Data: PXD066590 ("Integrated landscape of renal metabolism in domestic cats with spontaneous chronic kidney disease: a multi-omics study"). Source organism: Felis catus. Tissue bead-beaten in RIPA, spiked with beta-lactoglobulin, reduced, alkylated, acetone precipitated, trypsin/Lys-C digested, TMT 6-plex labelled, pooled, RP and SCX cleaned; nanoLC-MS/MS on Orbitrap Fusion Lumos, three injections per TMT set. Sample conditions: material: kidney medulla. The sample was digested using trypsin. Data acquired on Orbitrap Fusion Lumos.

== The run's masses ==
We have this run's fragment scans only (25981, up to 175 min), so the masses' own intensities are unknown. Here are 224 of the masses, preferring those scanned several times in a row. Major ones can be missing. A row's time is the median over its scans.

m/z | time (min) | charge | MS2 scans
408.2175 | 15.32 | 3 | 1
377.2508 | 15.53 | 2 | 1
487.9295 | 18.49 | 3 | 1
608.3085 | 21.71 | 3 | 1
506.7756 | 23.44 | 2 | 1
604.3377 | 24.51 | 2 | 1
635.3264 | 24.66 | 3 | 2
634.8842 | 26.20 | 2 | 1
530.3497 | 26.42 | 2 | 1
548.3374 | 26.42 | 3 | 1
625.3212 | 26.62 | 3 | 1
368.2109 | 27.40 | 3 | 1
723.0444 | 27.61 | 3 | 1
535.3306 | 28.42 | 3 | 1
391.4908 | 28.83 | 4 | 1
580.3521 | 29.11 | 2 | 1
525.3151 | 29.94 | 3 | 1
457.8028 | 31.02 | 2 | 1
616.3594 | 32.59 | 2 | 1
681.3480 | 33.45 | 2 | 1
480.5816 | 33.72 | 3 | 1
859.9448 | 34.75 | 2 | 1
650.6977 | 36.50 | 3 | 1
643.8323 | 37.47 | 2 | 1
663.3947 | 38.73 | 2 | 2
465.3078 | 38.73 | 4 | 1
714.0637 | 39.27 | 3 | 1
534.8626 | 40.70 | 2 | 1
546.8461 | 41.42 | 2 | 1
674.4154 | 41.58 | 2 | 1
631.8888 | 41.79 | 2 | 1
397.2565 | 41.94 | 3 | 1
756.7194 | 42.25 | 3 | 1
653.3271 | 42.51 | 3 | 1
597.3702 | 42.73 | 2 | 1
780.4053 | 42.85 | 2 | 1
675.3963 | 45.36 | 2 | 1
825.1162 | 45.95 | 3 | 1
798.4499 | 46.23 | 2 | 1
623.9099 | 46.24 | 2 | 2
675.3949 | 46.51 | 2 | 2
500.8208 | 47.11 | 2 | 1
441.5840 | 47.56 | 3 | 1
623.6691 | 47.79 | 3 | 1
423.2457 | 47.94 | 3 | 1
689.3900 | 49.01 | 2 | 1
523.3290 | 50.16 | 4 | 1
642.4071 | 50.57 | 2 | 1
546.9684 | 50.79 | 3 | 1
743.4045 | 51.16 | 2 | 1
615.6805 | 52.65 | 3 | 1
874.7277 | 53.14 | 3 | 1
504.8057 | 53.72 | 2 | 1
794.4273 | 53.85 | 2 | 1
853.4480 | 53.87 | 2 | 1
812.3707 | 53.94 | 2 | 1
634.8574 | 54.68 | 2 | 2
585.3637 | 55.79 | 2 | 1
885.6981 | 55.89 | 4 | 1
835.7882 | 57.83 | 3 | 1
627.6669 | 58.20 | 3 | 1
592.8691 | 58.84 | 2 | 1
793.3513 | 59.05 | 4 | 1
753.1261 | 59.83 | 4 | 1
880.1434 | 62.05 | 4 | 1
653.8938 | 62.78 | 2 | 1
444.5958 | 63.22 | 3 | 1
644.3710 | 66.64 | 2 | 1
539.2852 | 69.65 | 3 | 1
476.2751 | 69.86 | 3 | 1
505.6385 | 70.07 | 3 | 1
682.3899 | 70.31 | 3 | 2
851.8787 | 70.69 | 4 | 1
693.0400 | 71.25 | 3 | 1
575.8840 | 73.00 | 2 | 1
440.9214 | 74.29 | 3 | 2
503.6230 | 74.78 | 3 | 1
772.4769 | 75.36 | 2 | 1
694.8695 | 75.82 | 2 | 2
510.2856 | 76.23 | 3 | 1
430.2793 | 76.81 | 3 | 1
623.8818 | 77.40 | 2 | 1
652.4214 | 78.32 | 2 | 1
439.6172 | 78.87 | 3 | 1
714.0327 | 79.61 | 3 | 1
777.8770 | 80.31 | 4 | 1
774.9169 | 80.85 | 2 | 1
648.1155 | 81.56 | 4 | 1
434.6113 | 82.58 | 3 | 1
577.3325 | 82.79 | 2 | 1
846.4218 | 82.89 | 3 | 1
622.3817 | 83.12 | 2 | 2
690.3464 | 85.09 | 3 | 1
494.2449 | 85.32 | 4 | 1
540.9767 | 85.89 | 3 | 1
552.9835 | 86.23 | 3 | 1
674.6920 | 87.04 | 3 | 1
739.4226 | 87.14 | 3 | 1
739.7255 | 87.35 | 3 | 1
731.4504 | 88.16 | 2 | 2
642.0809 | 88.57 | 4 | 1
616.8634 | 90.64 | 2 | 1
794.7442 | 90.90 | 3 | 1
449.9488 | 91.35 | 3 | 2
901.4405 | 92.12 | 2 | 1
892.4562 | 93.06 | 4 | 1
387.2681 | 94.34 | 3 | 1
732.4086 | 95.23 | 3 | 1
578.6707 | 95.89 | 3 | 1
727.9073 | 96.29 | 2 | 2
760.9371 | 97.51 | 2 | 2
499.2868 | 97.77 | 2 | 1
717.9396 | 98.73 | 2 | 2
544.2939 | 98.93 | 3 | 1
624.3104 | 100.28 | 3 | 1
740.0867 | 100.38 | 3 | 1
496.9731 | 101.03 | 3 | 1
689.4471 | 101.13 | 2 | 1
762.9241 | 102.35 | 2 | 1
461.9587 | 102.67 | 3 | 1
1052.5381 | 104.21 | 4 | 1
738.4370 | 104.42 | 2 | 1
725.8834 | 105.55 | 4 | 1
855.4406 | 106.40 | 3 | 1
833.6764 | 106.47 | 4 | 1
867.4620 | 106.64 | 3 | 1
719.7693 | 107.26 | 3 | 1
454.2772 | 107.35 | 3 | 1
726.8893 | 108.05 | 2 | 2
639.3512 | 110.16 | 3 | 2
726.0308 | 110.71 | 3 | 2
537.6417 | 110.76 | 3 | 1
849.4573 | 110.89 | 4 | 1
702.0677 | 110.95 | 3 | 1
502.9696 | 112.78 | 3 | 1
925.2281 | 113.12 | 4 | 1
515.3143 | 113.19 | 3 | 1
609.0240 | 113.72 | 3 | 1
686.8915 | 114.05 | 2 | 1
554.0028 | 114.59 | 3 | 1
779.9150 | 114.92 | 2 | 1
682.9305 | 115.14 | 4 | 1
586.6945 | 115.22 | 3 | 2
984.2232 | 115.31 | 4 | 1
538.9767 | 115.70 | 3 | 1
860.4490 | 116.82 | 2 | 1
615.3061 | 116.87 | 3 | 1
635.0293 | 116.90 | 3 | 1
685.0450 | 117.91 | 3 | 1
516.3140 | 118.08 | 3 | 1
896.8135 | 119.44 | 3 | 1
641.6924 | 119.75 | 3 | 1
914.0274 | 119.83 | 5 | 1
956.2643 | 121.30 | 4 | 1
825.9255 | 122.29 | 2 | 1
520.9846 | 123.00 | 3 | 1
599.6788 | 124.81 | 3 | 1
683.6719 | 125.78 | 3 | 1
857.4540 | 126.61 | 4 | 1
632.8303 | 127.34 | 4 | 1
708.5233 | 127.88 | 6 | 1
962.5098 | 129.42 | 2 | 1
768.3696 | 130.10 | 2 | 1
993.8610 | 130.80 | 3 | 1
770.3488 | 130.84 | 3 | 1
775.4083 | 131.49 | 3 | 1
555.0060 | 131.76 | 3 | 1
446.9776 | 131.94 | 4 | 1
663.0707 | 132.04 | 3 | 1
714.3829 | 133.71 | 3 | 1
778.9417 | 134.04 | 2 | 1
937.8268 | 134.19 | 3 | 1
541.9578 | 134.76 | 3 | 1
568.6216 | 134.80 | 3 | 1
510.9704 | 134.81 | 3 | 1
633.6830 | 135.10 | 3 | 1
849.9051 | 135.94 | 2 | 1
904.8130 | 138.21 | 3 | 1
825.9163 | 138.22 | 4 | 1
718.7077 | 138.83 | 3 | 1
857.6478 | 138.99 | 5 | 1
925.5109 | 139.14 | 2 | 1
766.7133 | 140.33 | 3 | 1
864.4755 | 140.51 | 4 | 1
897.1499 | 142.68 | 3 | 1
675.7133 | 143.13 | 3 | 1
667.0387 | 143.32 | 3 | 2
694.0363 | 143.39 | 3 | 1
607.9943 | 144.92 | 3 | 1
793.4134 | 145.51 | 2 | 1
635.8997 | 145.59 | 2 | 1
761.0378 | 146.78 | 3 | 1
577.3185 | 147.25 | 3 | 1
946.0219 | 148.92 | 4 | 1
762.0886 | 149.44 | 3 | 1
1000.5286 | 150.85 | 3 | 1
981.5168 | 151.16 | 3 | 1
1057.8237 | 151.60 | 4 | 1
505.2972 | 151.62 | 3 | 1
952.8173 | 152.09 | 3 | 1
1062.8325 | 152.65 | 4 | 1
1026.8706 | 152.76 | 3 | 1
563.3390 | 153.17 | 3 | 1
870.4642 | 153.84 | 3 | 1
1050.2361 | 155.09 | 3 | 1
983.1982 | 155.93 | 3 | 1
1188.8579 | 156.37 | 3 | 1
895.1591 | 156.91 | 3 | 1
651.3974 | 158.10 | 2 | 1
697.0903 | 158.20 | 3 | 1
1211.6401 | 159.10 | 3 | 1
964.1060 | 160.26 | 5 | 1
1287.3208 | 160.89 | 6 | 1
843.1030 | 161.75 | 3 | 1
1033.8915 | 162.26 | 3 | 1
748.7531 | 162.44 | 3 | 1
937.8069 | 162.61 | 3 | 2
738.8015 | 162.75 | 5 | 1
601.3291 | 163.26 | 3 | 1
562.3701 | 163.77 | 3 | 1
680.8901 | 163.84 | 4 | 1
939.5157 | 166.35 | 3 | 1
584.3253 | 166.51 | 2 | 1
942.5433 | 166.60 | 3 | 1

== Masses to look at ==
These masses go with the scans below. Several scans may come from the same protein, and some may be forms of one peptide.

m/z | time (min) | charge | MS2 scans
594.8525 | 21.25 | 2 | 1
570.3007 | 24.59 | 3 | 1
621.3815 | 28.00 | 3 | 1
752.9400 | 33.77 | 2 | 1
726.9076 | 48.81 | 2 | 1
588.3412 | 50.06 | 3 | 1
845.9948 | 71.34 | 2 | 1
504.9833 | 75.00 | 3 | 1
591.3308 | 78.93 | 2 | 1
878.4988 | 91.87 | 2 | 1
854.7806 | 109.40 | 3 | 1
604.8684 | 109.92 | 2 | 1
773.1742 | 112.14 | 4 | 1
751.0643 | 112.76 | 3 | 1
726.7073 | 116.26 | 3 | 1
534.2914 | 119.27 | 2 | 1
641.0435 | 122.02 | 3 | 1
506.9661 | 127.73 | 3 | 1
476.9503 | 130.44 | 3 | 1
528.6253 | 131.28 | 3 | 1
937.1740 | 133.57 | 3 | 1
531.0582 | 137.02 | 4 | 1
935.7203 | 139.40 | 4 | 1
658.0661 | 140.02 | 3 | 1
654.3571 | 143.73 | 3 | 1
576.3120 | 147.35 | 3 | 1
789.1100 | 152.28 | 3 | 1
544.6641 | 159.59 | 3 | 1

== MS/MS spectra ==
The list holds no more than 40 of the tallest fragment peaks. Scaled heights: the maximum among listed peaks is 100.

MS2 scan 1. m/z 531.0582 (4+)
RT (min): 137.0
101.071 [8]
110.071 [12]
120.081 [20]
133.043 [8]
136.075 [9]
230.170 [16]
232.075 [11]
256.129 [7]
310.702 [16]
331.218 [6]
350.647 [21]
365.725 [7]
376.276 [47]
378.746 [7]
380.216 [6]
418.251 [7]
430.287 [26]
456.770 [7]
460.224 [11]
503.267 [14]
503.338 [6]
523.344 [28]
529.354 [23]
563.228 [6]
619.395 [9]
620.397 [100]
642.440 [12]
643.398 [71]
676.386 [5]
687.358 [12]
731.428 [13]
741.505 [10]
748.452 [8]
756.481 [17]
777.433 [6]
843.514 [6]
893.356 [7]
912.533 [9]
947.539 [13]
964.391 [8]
Sequence: [+229.1629]-TVVNISSVC[+57.0215]ALQPFK[+229.1629] (very high)
Assignments: y1 376.276; y2 523.344; y3 620.397; y3^2+ 310.702; y4 748.452; b1 331.218; b2 430.287; b3 529.354; b4 643.398; b5 756.481; b6 843.514; y4-17 731.428; b7-18 912.533; C[+57.0215]A internal 232.075; immonium Q 101.071; immonium F 120.081; immonium C(cam) 133.043; tag ion 230.170

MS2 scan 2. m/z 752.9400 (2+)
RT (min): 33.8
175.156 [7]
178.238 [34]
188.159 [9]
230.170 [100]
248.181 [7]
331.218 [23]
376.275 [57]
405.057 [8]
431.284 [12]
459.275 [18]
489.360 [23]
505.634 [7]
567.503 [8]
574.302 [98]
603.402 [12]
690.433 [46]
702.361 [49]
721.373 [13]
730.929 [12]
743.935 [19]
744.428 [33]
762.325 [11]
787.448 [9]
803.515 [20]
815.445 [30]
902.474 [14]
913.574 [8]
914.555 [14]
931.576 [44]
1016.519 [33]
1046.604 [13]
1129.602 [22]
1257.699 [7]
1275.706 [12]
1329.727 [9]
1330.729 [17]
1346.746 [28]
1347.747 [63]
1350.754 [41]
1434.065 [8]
Sequence: [+229.1629]-TQDQISNIK[+229.1629] (very high)
Assignments: y1 376.275; y2 489.360; y3 603.402; y4 690.433; y5 803.515; y6 931.576; y7 1046.604; b1 331.218; b2 459.275; b3 574.302; b4 702.361; b5 815.445; b6 902.474; b7 1016.519; b8 1129.602; y6-18 913.574; y6-17 914.555; a2 431.284; a5 787.448; p-18^2+ 743.935; p-17^2+ 744.428; tag ion 230.170

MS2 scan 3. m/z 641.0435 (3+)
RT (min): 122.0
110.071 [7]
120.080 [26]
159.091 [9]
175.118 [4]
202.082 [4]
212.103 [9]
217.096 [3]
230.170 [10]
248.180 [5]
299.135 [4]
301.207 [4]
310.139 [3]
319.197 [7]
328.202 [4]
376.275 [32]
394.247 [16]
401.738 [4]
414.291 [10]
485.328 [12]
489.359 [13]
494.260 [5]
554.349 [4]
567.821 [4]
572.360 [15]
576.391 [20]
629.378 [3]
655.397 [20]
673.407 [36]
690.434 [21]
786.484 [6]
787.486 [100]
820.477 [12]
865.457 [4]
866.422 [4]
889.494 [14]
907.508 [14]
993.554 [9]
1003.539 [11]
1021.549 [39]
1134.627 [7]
Sequence: [+229.1629]-AIASTFSNIPNSLK[+229.1629] (very high)
Assignments: y1 376.275; y2 489.359; y3 576.391; y4 690.434; y5 787.486; y5^2+ 394.247; b1 301.207; b2 414.291; b3 485.328; b4 572.360; b5 673.407; b6 820.477; b7 907.508; b8 1021.549; b9 1134.627; b4-18 554.349; b5-18 655.397; b7-18 889.494; b8-18 1003.539; a8 993.554; SN internal 202.082; PN internal 212.103; PNS internal 299.135; immonium F 120.080; tag ion 230.170

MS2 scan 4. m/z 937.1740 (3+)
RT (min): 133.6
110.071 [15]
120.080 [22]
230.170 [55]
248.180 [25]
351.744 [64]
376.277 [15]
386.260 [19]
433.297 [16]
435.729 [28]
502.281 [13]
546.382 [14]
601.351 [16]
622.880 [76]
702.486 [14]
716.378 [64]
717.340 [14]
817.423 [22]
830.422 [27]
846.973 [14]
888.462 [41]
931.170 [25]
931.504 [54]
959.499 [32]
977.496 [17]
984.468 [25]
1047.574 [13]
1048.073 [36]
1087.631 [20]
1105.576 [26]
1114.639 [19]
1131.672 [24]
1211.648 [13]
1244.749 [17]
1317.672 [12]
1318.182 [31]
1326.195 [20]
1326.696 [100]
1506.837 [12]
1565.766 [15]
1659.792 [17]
Sequence: [+229.1629]-GTGGVDTAATGSVFDISNLDRLGK[+229.1629] (very high)
Assignments: y1 376.277; y2 433.297; y3 546.382; y4 702.486; y4^2+ 351.744; y8 1131.672; y9 1244.749; y9^2+ 622.880; y11 1506.837; y13^2+ 846.973; y18^2+ 1047.574; y22^2+ 1211.648; b4 502.281; b5 601.351; b6 716.378; b7 817.423; b8 888.462; b9 959.499; b15 1565.766; y8-17 1114.639; p-18^3+ 931.170; p-17^3+ 931.504; immonium F 120.080; tag ion 230.170

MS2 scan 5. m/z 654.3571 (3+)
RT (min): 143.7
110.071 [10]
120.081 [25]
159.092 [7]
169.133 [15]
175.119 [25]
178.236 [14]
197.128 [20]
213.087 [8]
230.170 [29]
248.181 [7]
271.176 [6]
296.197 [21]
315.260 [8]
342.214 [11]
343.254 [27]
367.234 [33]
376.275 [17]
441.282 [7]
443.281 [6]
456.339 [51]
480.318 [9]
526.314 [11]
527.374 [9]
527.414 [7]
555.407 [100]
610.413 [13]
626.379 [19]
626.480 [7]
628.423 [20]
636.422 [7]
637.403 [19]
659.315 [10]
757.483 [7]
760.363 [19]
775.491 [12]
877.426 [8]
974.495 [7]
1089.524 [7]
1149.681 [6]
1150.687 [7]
Sequence: [+229.1629]-LIATFPDTLTYSAYR (very high)
Assignments: y1 175.119; y5 659.315; y6 760.363; y8 974.495; y9 1089.524; b1 343.254; b2 456.339; b3 527.374; b4 628.423; b5 775.491; b4-18 610.413; b5-18 757.483; a1 315.260; immonium F 120.081; tag ion 230.170

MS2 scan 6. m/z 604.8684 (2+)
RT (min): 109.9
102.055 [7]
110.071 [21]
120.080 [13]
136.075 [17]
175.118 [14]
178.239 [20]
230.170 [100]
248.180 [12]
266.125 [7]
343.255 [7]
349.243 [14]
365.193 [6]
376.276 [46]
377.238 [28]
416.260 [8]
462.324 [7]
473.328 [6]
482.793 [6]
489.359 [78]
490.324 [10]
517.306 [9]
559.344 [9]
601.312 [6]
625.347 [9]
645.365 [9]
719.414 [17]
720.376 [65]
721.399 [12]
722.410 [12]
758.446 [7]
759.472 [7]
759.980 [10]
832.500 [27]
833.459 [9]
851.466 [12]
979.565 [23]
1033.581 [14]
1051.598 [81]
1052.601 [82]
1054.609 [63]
Sequence: not identified

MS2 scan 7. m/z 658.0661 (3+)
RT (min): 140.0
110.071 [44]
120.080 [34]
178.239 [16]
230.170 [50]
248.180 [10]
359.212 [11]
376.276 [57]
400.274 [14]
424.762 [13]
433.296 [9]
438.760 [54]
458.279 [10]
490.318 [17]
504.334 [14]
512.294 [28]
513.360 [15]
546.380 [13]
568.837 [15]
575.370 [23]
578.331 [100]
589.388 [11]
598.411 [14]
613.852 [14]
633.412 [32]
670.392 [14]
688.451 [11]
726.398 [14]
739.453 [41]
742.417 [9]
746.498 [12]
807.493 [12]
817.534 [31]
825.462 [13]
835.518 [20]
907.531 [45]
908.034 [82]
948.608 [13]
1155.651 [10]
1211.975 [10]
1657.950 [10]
Sequence: [+229.1629]-EVERVVVDALSGLK[+229.1629] (very high)
Assignments: y1 376.276; y3 546.380; y4 633.412; y5 746.498; y6 817.534; y13^2+ 807.493; b1 359.212; b2 458.279; b8 1155.651; b8^2+ 578.331; b9^2+ 613.852; b10^2+ 670.392; b12^2+ 742.417; b4-17 726.398; b5-17 825.462; tag ion 230.170

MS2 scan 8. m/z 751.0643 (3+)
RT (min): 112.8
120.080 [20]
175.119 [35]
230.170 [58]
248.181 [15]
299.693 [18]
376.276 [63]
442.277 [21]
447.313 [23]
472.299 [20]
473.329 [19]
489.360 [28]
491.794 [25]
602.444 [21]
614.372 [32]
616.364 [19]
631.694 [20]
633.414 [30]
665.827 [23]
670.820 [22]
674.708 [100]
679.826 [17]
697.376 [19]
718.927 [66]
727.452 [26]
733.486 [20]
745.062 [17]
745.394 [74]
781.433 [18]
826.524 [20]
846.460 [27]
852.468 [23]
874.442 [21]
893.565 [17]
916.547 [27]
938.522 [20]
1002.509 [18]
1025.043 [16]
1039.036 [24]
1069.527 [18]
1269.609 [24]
Sequence: NDEALRQLEAELAAERPGLR (high)
Assignments: y1 175.119; y4 442.277; y5^2+ 299.693; y9^2+ 491.794; y17^3+ 631.694; y18^3+ 674.708; b9 1069.527; b11 1269.609; b19^2+ 1039.036; y7-17 781.433; y8-17 852.468; y15-17^2+ 846.460; y17-17^2+ 938.522; p-18^3+ 745.062; p-17^3+ 745.394

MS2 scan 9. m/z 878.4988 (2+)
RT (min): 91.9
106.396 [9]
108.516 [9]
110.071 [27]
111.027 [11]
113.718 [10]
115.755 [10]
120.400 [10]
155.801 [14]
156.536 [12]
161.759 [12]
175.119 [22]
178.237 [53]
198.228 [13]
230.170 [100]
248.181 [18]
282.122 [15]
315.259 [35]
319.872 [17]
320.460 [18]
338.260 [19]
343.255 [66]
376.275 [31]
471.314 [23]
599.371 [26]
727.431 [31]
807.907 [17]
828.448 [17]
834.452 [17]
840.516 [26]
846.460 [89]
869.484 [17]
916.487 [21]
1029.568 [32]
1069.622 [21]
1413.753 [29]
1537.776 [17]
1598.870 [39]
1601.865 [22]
Sequence: [+229.1629]-LQQQLTQAQEALR (very high)
Assignments: y1 175.119; y8 916.487; y9 1029.568; y12 1413.753; b1 343.255; b2 471.314; b3 599.371; b4 727.431; b5 840.516; b7 1069.622; a1 315.259; tag ion 230.170

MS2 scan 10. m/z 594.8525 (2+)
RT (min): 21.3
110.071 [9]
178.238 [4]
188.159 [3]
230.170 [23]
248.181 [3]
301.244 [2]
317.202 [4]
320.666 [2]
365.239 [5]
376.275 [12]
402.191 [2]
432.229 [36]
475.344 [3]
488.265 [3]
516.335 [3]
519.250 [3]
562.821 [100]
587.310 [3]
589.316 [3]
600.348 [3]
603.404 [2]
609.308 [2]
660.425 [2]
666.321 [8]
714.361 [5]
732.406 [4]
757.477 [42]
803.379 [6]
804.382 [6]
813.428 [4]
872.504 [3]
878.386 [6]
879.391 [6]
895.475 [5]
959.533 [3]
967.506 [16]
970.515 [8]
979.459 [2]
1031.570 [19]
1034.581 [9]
Sequence: [+229.1629]-SDPGQVK[+229.1629] (very high)
Assignments: y1 376.275; y2 475.344; y3 603.404; y4 660.425; y5 757.477; y6 872.504; b1 317.202; b2 432.229; b5 714.361; b6 813.428; tag ion 230.170
Probable second peptide in the scan: [+229.1629]-GSNTC[+57.0215]EVHFENTR (3+, m/z 593.95): b3 488.265; y4 519.250; b4 589.316; y5 666.321; y6 803.379; b6 878.386

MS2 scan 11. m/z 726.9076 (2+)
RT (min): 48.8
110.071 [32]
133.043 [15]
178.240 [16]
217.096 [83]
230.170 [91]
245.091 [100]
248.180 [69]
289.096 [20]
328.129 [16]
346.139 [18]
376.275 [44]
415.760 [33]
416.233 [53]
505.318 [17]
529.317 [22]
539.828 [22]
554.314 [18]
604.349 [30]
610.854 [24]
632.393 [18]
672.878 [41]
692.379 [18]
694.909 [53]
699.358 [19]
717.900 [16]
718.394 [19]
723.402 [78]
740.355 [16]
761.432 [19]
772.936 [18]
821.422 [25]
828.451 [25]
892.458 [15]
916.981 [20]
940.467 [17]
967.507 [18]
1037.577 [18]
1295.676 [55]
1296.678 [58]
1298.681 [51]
Sequence: [+229.1629]-ADLYEAANK[+229.1629] (very high)
Assignments: y1 376.275; y4 632.393; y5 761.432; y7 1037.577; b2 416.233; b3 529.317; b4 692.379; b5 821.422; b6 892.458; p-18^2+ 717.900; p-17^2+ 718.394; tag ion 230.170

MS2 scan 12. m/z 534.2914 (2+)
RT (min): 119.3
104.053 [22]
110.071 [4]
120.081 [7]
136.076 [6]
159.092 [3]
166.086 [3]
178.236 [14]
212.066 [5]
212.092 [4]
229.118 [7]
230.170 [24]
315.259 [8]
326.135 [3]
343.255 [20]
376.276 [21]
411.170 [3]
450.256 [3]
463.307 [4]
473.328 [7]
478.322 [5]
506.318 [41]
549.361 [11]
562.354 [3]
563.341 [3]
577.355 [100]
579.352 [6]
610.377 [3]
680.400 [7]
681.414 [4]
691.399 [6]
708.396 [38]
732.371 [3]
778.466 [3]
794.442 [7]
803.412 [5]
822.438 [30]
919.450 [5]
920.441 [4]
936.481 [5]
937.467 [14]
Sequence: [+229.1629]-LYAMNNI (very high)
Assignments: b1 343.255; b2 506.318; b3 577.355; b4 708.396; b5 822.438; b6 936.481; y2-17 229.118; b6-17 919.450; a1 315.259; a2 478.322; a3 549.361; a4 680.400; a5 794.442; immonium M 104.053; immonium Y 136.076; tag ion 230.170
Probable second peptide in the scan: [+229.1629]-YGIQMPAFSK[+229.1629] (3+, m/z 533.97): y1 376.276; b2 450.256; y2 463.307; b3 563.341; y3 610.377; y4 681.414; b4 691.399; y5 778.466

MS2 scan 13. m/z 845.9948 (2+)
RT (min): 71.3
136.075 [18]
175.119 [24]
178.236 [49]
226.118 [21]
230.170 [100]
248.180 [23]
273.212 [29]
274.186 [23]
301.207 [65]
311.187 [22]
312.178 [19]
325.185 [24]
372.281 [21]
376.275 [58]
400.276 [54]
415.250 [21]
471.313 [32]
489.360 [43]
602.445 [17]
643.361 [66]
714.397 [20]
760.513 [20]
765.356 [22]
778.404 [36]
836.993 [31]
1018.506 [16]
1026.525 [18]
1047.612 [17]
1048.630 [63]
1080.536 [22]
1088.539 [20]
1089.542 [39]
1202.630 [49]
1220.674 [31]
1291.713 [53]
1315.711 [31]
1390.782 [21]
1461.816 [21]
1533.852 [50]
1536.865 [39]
Sequence: [+229.1629]-AVAGDASESALLK[+229.1629] via the M+1 peak (high)
Assignments: y1 376.275; y2 489.360; y3 602.445; y5 760.513; b1 301.207; b2 400.276; b3 471.313; b5 643.361; b6 714.397; b10 1088.539; a1 273.212; a2 372.281; tag ion 230.170
Probable second peptide in the scan: [+229.1629]-AVVEEM[+15.9949]QGLLK[+229.1629] (2+, m/z 845.99): b8 1089.542; b9 1202.630; y9 1291.713; b10 1315.711; y10 1390.782

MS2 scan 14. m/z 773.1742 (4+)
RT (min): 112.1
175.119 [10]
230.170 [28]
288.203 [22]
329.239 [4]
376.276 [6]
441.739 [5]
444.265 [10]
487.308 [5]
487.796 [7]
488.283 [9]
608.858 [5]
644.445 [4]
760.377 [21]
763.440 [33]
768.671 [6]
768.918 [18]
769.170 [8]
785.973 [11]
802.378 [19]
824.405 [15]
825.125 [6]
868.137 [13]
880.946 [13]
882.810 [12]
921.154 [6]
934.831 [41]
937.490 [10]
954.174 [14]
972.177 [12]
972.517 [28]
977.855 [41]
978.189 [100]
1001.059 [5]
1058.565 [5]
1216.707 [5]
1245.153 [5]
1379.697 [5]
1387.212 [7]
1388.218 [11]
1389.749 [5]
Sequence: [+229.1629]-VDNEDMNK[+229.1629]DQILLEK[+229.1629]EAELR (very high)
Assignments: y1 175.119; y2 288.203; y4 488.283; y6^2+ 487.796; y8 1216.707; y8^2+ 608.858; y11^2+ 785.973; y15^3+ 763.440; y18^3+ 882.810; y19^3+ 921.154; b1 329.239; b2 444.265; b5 802.378; b9^2+ 760.377; b10^2+ 824.405; b11^2+ 880.946; b12^2+ 937.490; b15^3+ 825.125; b16^3+ 868.137; b18^3+ 934.831; b19^3+ 972.517; p-18^4+ 768.671; p-17^4+ 768.918; EK[+229.1629] internal 487.308; tag ion 230.170; p-17^4+ isotope 769.170

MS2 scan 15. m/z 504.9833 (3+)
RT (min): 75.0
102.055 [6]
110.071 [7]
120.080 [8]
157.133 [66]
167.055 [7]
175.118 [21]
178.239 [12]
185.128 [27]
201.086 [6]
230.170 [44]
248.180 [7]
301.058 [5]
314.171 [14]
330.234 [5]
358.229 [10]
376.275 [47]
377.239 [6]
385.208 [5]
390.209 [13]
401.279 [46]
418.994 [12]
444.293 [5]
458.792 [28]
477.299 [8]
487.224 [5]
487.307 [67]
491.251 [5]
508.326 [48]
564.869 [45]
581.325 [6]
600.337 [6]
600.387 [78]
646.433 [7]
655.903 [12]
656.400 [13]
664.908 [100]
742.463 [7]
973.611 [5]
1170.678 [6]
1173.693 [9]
Sequence: ALEALVDK[+229.1629]GLVR (very high)
Assignments: y1 175.118; y4 444.293; y5^2+ 401.279; y6^2+ 458.792; y7^2+ 508.326; y8^2+ 564.869; y9^2+ 600.387; y10^2+ 664.908; b2 185.128; b3 314.171; b4 385.208; y10-18^2+ 655.903; y10-17^2+ 656.400; a2 157.133; EA internal 201.086; immonium E 102.055; tag ion 230.170

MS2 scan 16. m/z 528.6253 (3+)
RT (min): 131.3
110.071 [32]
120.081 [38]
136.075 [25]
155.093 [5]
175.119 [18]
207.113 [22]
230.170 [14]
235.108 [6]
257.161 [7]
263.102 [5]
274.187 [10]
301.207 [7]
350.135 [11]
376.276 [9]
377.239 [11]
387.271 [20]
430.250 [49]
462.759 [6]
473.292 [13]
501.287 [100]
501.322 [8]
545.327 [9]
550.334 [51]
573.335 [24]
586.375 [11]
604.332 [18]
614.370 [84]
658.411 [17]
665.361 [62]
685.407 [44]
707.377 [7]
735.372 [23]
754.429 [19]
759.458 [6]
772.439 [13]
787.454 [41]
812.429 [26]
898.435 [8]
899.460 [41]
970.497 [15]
Sequence: [+229.1629]-AEALASFDYIVR (very high)
Assignments: y1 175.119; y2 274.187; y3 387.271; y4 550.334; y5 665.361; y6 812.429; y7 899.460; y8 970.497; b1 301.207; b2 430.250; b3 501.287; b4 614.370; b5 685.407; b6 772.439; y2-17 257.161; b6-18 754.429; a3 473.292; a4 586.375; SF-28 internal 207.113; SF internal 235.108; FD internal 263.102; SFD internal 350.135; immonium F 120.081; immonium Y 136.075; tag ion 230.170

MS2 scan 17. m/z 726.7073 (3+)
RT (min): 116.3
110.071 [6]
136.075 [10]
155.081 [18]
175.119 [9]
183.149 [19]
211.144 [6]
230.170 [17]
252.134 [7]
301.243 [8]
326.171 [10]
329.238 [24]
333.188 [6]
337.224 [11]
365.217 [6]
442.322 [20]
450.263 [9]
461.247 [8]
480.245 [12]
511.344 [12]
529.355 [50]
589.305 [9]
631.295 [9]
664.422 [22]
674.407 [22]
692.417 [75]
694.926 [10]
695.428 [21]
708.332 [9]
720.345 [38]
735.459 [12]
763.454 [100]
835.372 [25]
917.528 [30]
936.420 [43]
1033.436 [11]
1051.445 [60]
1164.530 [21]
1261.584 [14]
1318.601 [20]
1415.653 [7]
Sequence: [+229.1629]-VLSYAPGPLDTDMQQSAR (very high)
Assignments: y1 175.119; y3 333.188; y4 461.247; y5 589.305; y6 720.345; y7 835.372; y8 936.420; y9 1051.445; y10 1164.530; y11 1261.584; y11^2+ 631.295; y12 1318.601; y13 1415.653; y13^2+ 708.332; b1 329.238; b2 442.322; b3 529.355; b4 692.417; b5 763.454; b7 917.528; y9-18 1033.436; b3-18 511.344; b4-18 674.407; a1 301.243; a4 664.422; a5 735.459; PG internal 155.081; PL-28 internal 183.149; PL internal 211.144; PGP internal 252.134; PLD internal 326.171; PGPL internal 365.217; PGPLD internal 480.245; immonium Y 136.075; tag ion 230.170

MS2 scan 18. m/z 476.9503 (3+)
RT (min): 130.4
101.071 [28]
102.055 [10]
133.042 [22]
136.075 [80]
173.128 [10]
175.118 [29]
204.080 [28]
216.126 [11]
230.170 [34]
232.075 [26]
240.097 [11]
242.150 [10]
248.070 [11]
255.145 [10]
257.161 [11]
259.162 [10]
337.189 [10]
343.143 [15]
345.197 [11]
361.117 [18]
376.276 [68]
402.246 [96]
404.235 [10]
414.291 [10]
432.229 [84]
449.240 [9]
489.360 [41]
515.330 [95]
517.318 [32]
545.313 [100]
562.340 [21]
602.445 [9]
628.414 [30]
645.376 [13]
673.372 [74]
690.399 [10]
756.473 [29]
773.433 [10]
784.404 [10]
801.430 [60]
Sequence: [+229.1629]-DSLQQLLGAVR (very high)
Assignments: y1 175.118; y4 402.246; y5 515.330; y6 628.414; y7 756.473; b1 345.197; b2 432.229; b3 545.313; b4 673.372; b5 801.430; y2-17 257.161; b5-17 784.404; a2 404.235; a3 517.318; a4 645.376; a5 773.433; LQ internal 242.150; immonium Q 101.071; tag ion 230.170

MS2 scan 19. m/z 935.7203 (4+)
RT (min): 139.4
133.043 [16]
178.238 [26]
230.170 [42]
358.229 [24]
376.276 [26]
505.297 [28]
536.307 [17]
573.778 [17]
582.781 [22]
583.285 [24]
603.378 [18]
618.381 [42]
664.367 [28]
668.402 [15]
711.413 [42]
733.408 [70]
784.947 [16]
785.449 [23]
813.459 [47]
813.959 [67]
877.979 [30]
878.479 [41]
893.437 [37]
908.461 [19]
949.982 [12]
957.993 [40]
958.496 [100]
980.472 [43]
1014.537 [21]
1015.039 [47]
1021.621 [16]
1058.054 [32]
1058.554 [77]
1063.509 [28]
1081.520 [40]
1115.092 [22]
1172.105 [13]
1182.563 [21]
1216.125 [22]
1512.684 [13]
Sequence: [+229.1629]-QFLDC[+57.0215]STTQSDLSLC[+57.0215]EGFSEALK[+229.1629]QC[+57.0215]K[+229.1629] (very high)
Assignments: y1 376.276; y2 536.307; y3 664.367; y4 1021.621; y6^2+ 603.378; y8^2+ 711.413; y9^2+ 784.947; y10^2+ 813.459; y11^2+ 877.979; y12^2+ 957.993; y13^2+ 1014.537; y14^2+ 1058.054; y16^2+ 1172.105; b1 358.229; b2 505.297; b3 618.381; b4 733.408; b5 893.437; b6 980.472; b7 1081.520; b8 1182.563; b11 1512.684; b7-18 1063.509; immonium C(cam) 133.043; tag ion 230.170; y9^2+ isotope 785.449; y10^2+ isotope 813.959; y11^2+ isotope 878.479; y13^2+ isotope 1015.039; y14^2+ isotope 1058.554

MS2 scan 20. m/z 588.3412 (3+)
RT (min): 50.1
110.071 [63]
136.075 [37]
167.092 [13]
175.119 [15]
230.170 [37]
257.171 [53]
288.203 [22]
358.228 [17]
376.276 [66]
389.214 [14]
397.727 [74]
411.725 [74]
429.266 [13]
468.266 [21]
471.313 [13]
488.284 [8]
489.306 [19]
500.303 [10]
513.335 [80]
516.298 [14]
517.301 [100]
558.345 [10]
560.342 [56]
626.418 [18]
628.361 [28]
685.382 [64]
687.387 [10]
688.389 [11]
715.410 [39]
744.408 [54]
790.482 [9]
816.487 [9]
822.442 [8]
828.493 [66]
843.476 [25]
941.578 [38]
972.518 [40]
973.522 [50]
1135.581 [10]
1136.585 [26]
Sequence: [+229.1629]-AQAQGHLLQVAELR (very high)
Assignments: y1 175.119; y2 288.203; y4 488.284; y6 715.410; y7 828.493; y8 941.578; b2 429.266; b3 500.303; b4 628.361; b5 685.382; b6 822.442; b6^2+ 411.725; b7^2+ 468.266; b8-17^2+ 516.298; immonium H 110.071; tag ion 230.170
Probable second peptide in the scan: [+229.1629]-QISEGVEYIHK[+229.1629] (3+, m/z 587.67): y1 376.276; b2 471.313; y2 513.335; b3 558.345; y3 626.418; b4 687.387; b5 744.408; b6 843.476; b7 972.518; b8 1135.581

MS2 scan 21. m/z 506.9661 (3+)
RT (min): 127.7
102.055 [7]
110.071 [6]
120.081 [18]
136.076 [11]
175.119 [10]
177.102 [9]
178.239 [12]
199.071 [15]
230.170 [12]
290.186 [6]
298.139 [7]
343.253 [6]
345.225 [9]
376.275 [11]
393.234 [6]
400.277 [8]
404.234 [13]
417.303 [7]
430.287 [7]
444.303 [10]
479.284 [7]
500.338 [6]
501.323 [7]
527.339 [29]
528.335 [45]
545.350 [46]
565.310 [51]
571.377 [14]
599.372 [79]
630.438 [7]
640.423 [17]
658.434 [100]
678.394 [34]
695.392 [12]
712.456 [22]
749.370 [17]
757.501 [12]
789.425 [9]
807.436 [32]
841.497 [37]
Sequence: [+229.1629]-LGQALELGYGLR (very high)
Assignments: y1 175.119; y3 345.225; y5 565.310; y6 678.394; y7 807.436; b1 343.253; b2 400.277; b3 528.335; b4 599.372; b5 712.456; b6 841.497; y7-18 789.425; a3 500.338; a4 571.377; immonium E 102.055; immonium Y 136.076; tag ion 230.170

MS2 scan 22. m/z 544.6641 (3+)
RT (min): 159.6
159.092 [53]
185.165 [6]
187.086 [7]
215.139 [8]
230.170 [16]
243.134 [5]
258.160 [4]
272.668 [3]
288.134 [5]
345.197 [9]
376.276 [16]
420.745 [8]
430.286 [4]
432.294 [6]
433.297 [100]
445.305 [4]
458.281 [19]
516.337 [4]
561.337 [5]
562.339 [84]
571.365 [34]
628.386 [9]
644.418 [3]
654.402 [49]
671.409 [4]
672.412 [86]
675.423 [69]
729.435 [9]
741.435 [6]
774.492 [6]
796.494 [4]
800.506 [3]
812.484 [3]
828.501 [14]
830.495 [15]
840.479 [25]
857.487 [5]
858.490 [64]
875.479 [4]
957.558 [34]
Sequence: [+229.1629]-DLLTWVLEGK[+229.1629] (very high)
Assignments: y1 376.276; y2 433.297; y3 562.339; y4 675.423; y5 774.492; b1 345.197; b2 458.281; b3 571.365; b4 672.412; b5 858.490; b6 957.558; y3-18^2+ 272.668; b4-18 654.402; b5-18 840.479; a2 430.286; a4 644.418; a5 830.495; LT internal 215.139; LE internal 243.134; TW internal 288.134; immonium W 159.092; tag ion 230.170

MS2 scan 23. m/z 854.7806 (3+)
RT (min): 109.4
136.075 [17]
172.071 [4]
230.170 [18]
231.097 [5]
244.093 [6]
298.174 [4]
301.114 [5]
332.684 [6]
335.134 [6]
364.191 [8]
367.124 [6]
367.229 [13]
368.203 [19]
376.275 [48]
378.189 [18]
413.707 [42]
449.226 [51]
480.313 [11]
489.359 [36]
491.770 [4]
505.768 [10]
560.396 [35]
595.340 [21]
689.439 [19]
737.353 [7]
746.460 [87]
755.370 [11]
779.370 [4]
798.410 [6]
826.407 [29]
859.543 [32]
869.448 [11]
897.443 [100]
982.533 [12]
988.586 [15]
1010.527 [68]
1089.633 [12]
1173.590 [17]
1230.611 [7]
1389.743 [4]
Sequence: [+229.1629]-HIDC[+57.0215]AAIYGNETEIGEALK[+229.1629] (very high)
Assignments: y1 376.275; y2 489.359; y3 560.396; y4 689.439; y5 746.460; y6 859.543; y7 988.586; y8 1089.633; y11 1389.743; b1 367.229; b2 480.313; b3 595.340; b3^2+ 298.174; b4 755.370; b4^2+ 378.189; b5 826.407; b5^2+ 413.707; b6 897.443; b6^2+ 449.226; b7 1010.527; b7^2+ 505.768; b8 1173.590; b9 1230.611; b11^2+ 737.353; b12-17^2+ 779.370; a5 798.410; a6 869.448; a7 982.533; GN internal 172.071; ET internal 231.097; NE internal 244.093; GNE internal 301.114; YGN internal 335.134; immonium Y 136.075; tag ion 230.170

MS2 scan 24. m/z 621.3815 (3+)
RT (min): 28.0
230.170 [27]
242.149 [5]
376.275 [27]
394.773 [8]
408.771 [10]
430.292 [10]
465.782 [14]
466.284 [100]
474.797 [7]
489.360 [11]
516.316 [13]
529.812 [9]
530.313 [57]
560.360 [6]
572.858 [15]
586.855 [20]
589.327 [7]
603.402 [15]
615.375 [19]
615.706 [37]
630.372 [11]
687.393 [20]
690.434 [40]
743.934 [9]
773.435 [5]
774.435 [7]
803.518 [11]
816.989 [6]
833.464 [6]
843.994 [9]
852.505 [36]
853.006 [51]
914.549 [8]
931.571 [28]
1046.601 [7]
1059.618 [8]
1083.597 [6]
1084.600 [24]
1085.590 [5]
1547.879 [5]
Compared with scan 2, this peptide measures about 357.26 Da heavier. Shared peaks include that scan's y1, y2, y3, y4, y5 and y7. Moved by the same mass: that scan's b4 to 1059.618 (b5 here).
Sequence: [+229.1629]-K[+229.1629]TQDQISNIK[+229.1629] (very high)
Assignments: y1 376.275; y2 489.360; y3 603.402; y4 690.434; y5 803.518; y7 1046.601; b3^2+ 408.771; b4^2+ 466.284; b5 1059.618; b5^2+ 530.313; b6^2+ 586.855; b7^2+ 630.372; b8^2+ 687.393; b9^2+ 743.934; p-18^3+ 615.375; p-17^3+ 615.706; p^2+ 931.571; QI internal 242.149; tag ion 230.170

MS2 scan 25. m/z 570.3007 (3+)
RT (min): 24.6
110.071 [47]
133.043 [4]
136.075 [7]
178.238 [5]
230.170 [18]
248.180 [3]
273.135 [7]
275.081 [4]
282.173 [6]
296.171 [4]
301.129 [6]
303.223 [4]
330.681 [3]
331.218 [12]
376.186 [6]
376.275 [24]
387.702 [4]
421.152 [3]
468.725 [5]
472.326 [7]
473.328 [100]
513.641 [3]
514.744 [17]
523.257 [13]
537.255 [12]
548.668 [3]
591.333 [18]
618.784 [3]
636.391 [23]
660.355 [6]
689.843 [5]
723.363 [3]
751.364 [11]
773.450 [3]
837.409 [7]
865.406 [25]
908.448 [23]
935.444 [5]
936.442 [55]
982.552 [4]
Sequence: [+229.1629]-TPYC[+57.0215]NAHYPK[+229.1629] (very high)
Assignments: y1 376.275; y2 473.328; y3 636.391; y4 773.450; y9^2+ 689.843; b1 331.218; b3 591.333; b4 751.364; b5 865.406; b6 936.442; b7^2+ 537.255; b8^2+ 618.784; a1 303.223; a5 837.409; a6 908.448; HY-28 internal 273.135; C[+57.0215]N internal 275.081; HY internal 301.129; PYC[+57.0215] internal 421.152; immonium H 110.071; immonium C(cam) 133.043; immonium Y 136.075; tag ion 230.170

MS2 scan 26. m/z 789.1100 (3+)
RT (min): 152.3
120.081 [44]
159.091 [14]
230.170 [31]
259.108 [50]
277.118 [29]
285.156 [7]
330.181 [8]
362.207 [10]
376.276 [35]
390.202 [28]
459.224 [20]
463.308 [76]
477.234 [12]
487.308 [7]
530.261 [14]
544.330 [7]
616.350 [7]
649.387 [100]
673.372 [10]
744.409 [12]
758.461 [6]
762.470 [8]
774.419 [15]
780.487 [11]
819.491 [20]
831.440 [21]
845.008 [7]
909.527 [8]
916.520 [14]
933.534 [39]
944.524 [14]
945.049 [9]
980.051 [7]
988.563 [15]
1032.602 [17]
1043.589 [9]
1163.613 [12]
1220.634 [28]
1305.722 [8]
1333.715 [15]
Sequence: no reliable match

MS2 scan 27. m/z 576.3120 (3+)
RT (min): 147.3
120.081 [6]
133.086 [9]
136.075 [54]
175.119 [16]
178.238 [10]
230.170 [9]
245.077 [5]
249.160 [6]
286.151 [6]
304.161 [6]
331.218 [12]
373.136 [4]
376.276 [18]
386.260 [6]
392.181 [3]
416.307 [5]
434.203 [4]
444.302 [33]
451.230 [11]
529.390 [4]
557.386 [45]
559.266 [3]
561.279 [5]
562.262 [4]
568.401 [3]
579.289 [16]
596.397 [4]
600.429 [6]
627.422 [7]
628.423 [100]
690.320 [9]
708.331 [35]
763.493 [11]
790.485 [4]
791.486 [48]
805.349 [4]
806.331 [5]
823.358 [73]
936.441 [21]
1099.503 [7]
Sequence: [+229.1629]-TIIAYIDEQFER (very high)
Assignments: y1 175.119; y2 304.161; y3 451.230; y4 579.289; y5 708.331; y6 823.358; y7 936.441; y8 1099.503; b1 331.218; b2 444.302; b3 557.386; b4 628.423; b5 791.486; y2-18 286.151; y3-17 434.203; y4-18 561.279; y4-17 562.262; y5-18 690.320; y6-18 805.349; y6-17 806.331; a2 416.307; a3 529.390; a4 600.429; a5 763.493; DE internal 245.077; DEQ internal 373.136; YID internal 392.181; immonium F 120.081; immonium Y 136.075; tag ion 230.170

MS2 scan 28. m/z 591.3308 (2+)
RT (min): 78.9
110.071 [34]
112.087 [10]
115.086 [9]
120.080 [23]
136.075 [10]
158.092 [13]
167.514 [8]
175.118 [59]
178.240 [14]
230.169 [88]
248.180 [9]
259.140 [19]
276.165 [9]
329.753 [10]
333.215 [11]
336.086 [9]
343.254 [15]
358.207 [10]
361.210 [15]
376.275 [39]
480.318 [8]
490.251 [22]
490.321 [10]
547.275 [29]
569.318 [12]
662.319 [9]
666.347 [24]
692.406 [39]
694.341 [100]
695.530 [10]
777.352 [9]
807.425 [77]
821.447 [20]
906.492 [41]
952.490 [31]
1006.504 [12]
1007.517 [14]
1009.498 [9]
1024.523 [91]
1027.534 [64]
Sequence: [+229.1629]-MEGFIVTR (very high)
Assignments: y1 175.118; y2 276.165; y6 692.406; y7 821.447; b1 361.210; b2 490.251; b3 547.275; b4 694.341; b5 807.425; b6 906.492; y1-17 158.092; y2-17 259.140; y3-17 358.207; a1 333.215; a4 666.347; immonium R-17 112.087; immonium F 120.080; tag ion 230.169

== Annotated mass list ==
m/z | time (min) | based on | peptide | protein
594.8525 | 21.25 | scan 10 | [+229.1629]-SDPGQVK[+229.1629] | AKR1A1
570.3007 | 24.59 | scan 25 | [+229.1629]-TPYC[+57.0215]NAHYPK[+229.1629] | LASP1
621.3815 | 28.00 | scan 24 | [+229.1629]-K[+229.1629]TQDQISNIK[+229.1629] | LASP1
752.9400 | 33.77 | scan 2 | [+229.1629]-TQDQISNIK[+229.1629] | LASP1
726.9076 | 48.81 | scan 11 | [+229.1629]-ADLYEAANK[+229.1629] | PTGES2
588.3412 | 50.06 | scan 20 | [+229.1629]-AQAQGHLLQVAELR | ALDH16A1
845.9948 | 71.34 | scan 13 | [+229.1629]-AVAGDASESALLK[+229.1629] via the M+1 peak | ATP1A1
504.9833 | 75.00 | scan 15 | ALEALVDK[+229.1629]GLVR | AKR1A1
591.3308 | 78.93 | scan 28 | [+229.1629]-MEGFIVTR | PTGR1
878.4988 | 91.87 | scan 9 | [+229.1629]-LQQQLTQAQEALR | TBL2
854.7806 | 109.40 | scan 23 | [+229.1629]-HIDC[+57.0215]AAIYGNETEIGEALK[+229.1629] | AKR1A1
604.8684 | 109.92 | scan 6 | unlabelled | -
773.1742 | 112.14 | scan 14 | [+229.1629]-VDNEDMNK[+229.1629]DQILLEK[+229.1629]EAELR | SEPTIN2
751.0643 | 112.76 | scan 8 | NDEALRQLEAELAAERPGLR | SPR
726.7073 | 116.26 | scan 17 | [+229.1629]-VLSYAPGPLDTDMQQSAR | SPR
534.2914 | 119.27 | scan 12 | [+229.1629]-LYAMNNI | UBE2N
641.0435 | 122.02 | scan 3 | [+229.1629]-AIASTFSNIPNSLK[+229.1629] | APOC1
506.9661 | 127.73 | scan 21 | [+229.1629]-LGQALELGYGLR | ALDH16A1
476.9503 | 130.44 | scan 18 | [+229.1629]-DSLQQLLGAVR | SPR
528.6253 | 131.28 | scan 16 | [+229.1629]-AEALASFDYIVR | PTGES2
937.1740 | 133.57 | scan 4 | [+229.1629]-GTGGVDTAATGSVFDISNLDRLGK[+229.1629] | CKMT1B
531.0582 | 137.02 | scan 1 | [+229.1629]-TVVNISSVC[+57.0215]ALQPFK[+229.1629] | SPR
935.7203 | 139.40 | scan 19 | [+229.1629]-QFLDC[+57.0215]STTQSDLSLC[+57.0215]EGFSEALK[+229.1629]QC[+57.0215]K[+229.1629] | CHCHD10
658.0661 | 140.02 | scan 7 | [+229.1629]-EVERVVVDALSGLK[+229.1629] | CKMT1B
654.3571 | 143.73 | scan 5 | [+229.1629]-LIATFPDTLTYSAYR | ITGA6
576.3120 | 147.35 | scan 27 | [+229.1629]-TIIAYIDEQFER | SEPTIN2
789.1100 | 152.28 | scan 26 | unlabelled | -
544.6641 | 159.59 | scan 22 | [+229.1629]-DLLTWVLEGK[+229.1629] | PTGR1

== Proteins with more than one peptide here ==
- Scans 1, 8, 17 and 18: 4 peptides of Sepiapterin reductase (SPR, A0ABI7XKL8). These scans cover residues 49-68, 80-90, 157-171 and 199-216 of its 267 residues.
- Scans 2, 24 and 25: 3 peptides of LIM and SH3 domain protein 1 (LASP1, A0ABI8AEI0). These scans cover residues 50-59 and 112-121 of its 261 residues.
- Scans 4 and 7: 2 peptides of Creatine kinase U-type, mitochondrial (CKMT1B, A0ABI8ACP1). These scans cover residues 308-321 and 476-499 of its 510 residues.
- Scans 10, 15 and 23: 3 peptides of Aldo-keto reductase family 1 member A1 (AKR1A1, A0ABI8A0B5). These scans cover residues 24-30, 43-61 and 146-157 of its 325 residues.
- Scans 11 and 16: 2 peptides of Prostaglandin E synthase 2 (PTGES2, A0ABI7YMA4). These scans cover residues 252-263 and 302-310 of its 372 residues.
- Scans 14 and 27: 2 peptides of Septin (SEPTIN2, A0ABI7XG04). These scans cover residues 160-171 and 354-373 of its 404 residues.
- Scans 20 and 21: 2 peptides of Aldehyde dehydrogenase family 16 member A1 (ALDH16A1, A0ABI7Z9S8). These scans cover residues 435-446 and 638-651 of its 802 residues.
- Scans 22 and 28: 2 peptides of Prostaglandin reductase 1 (PTGR1, A0ABI7WHF4). These scans cover residues 274-281 and 293-302 of its 336 residues.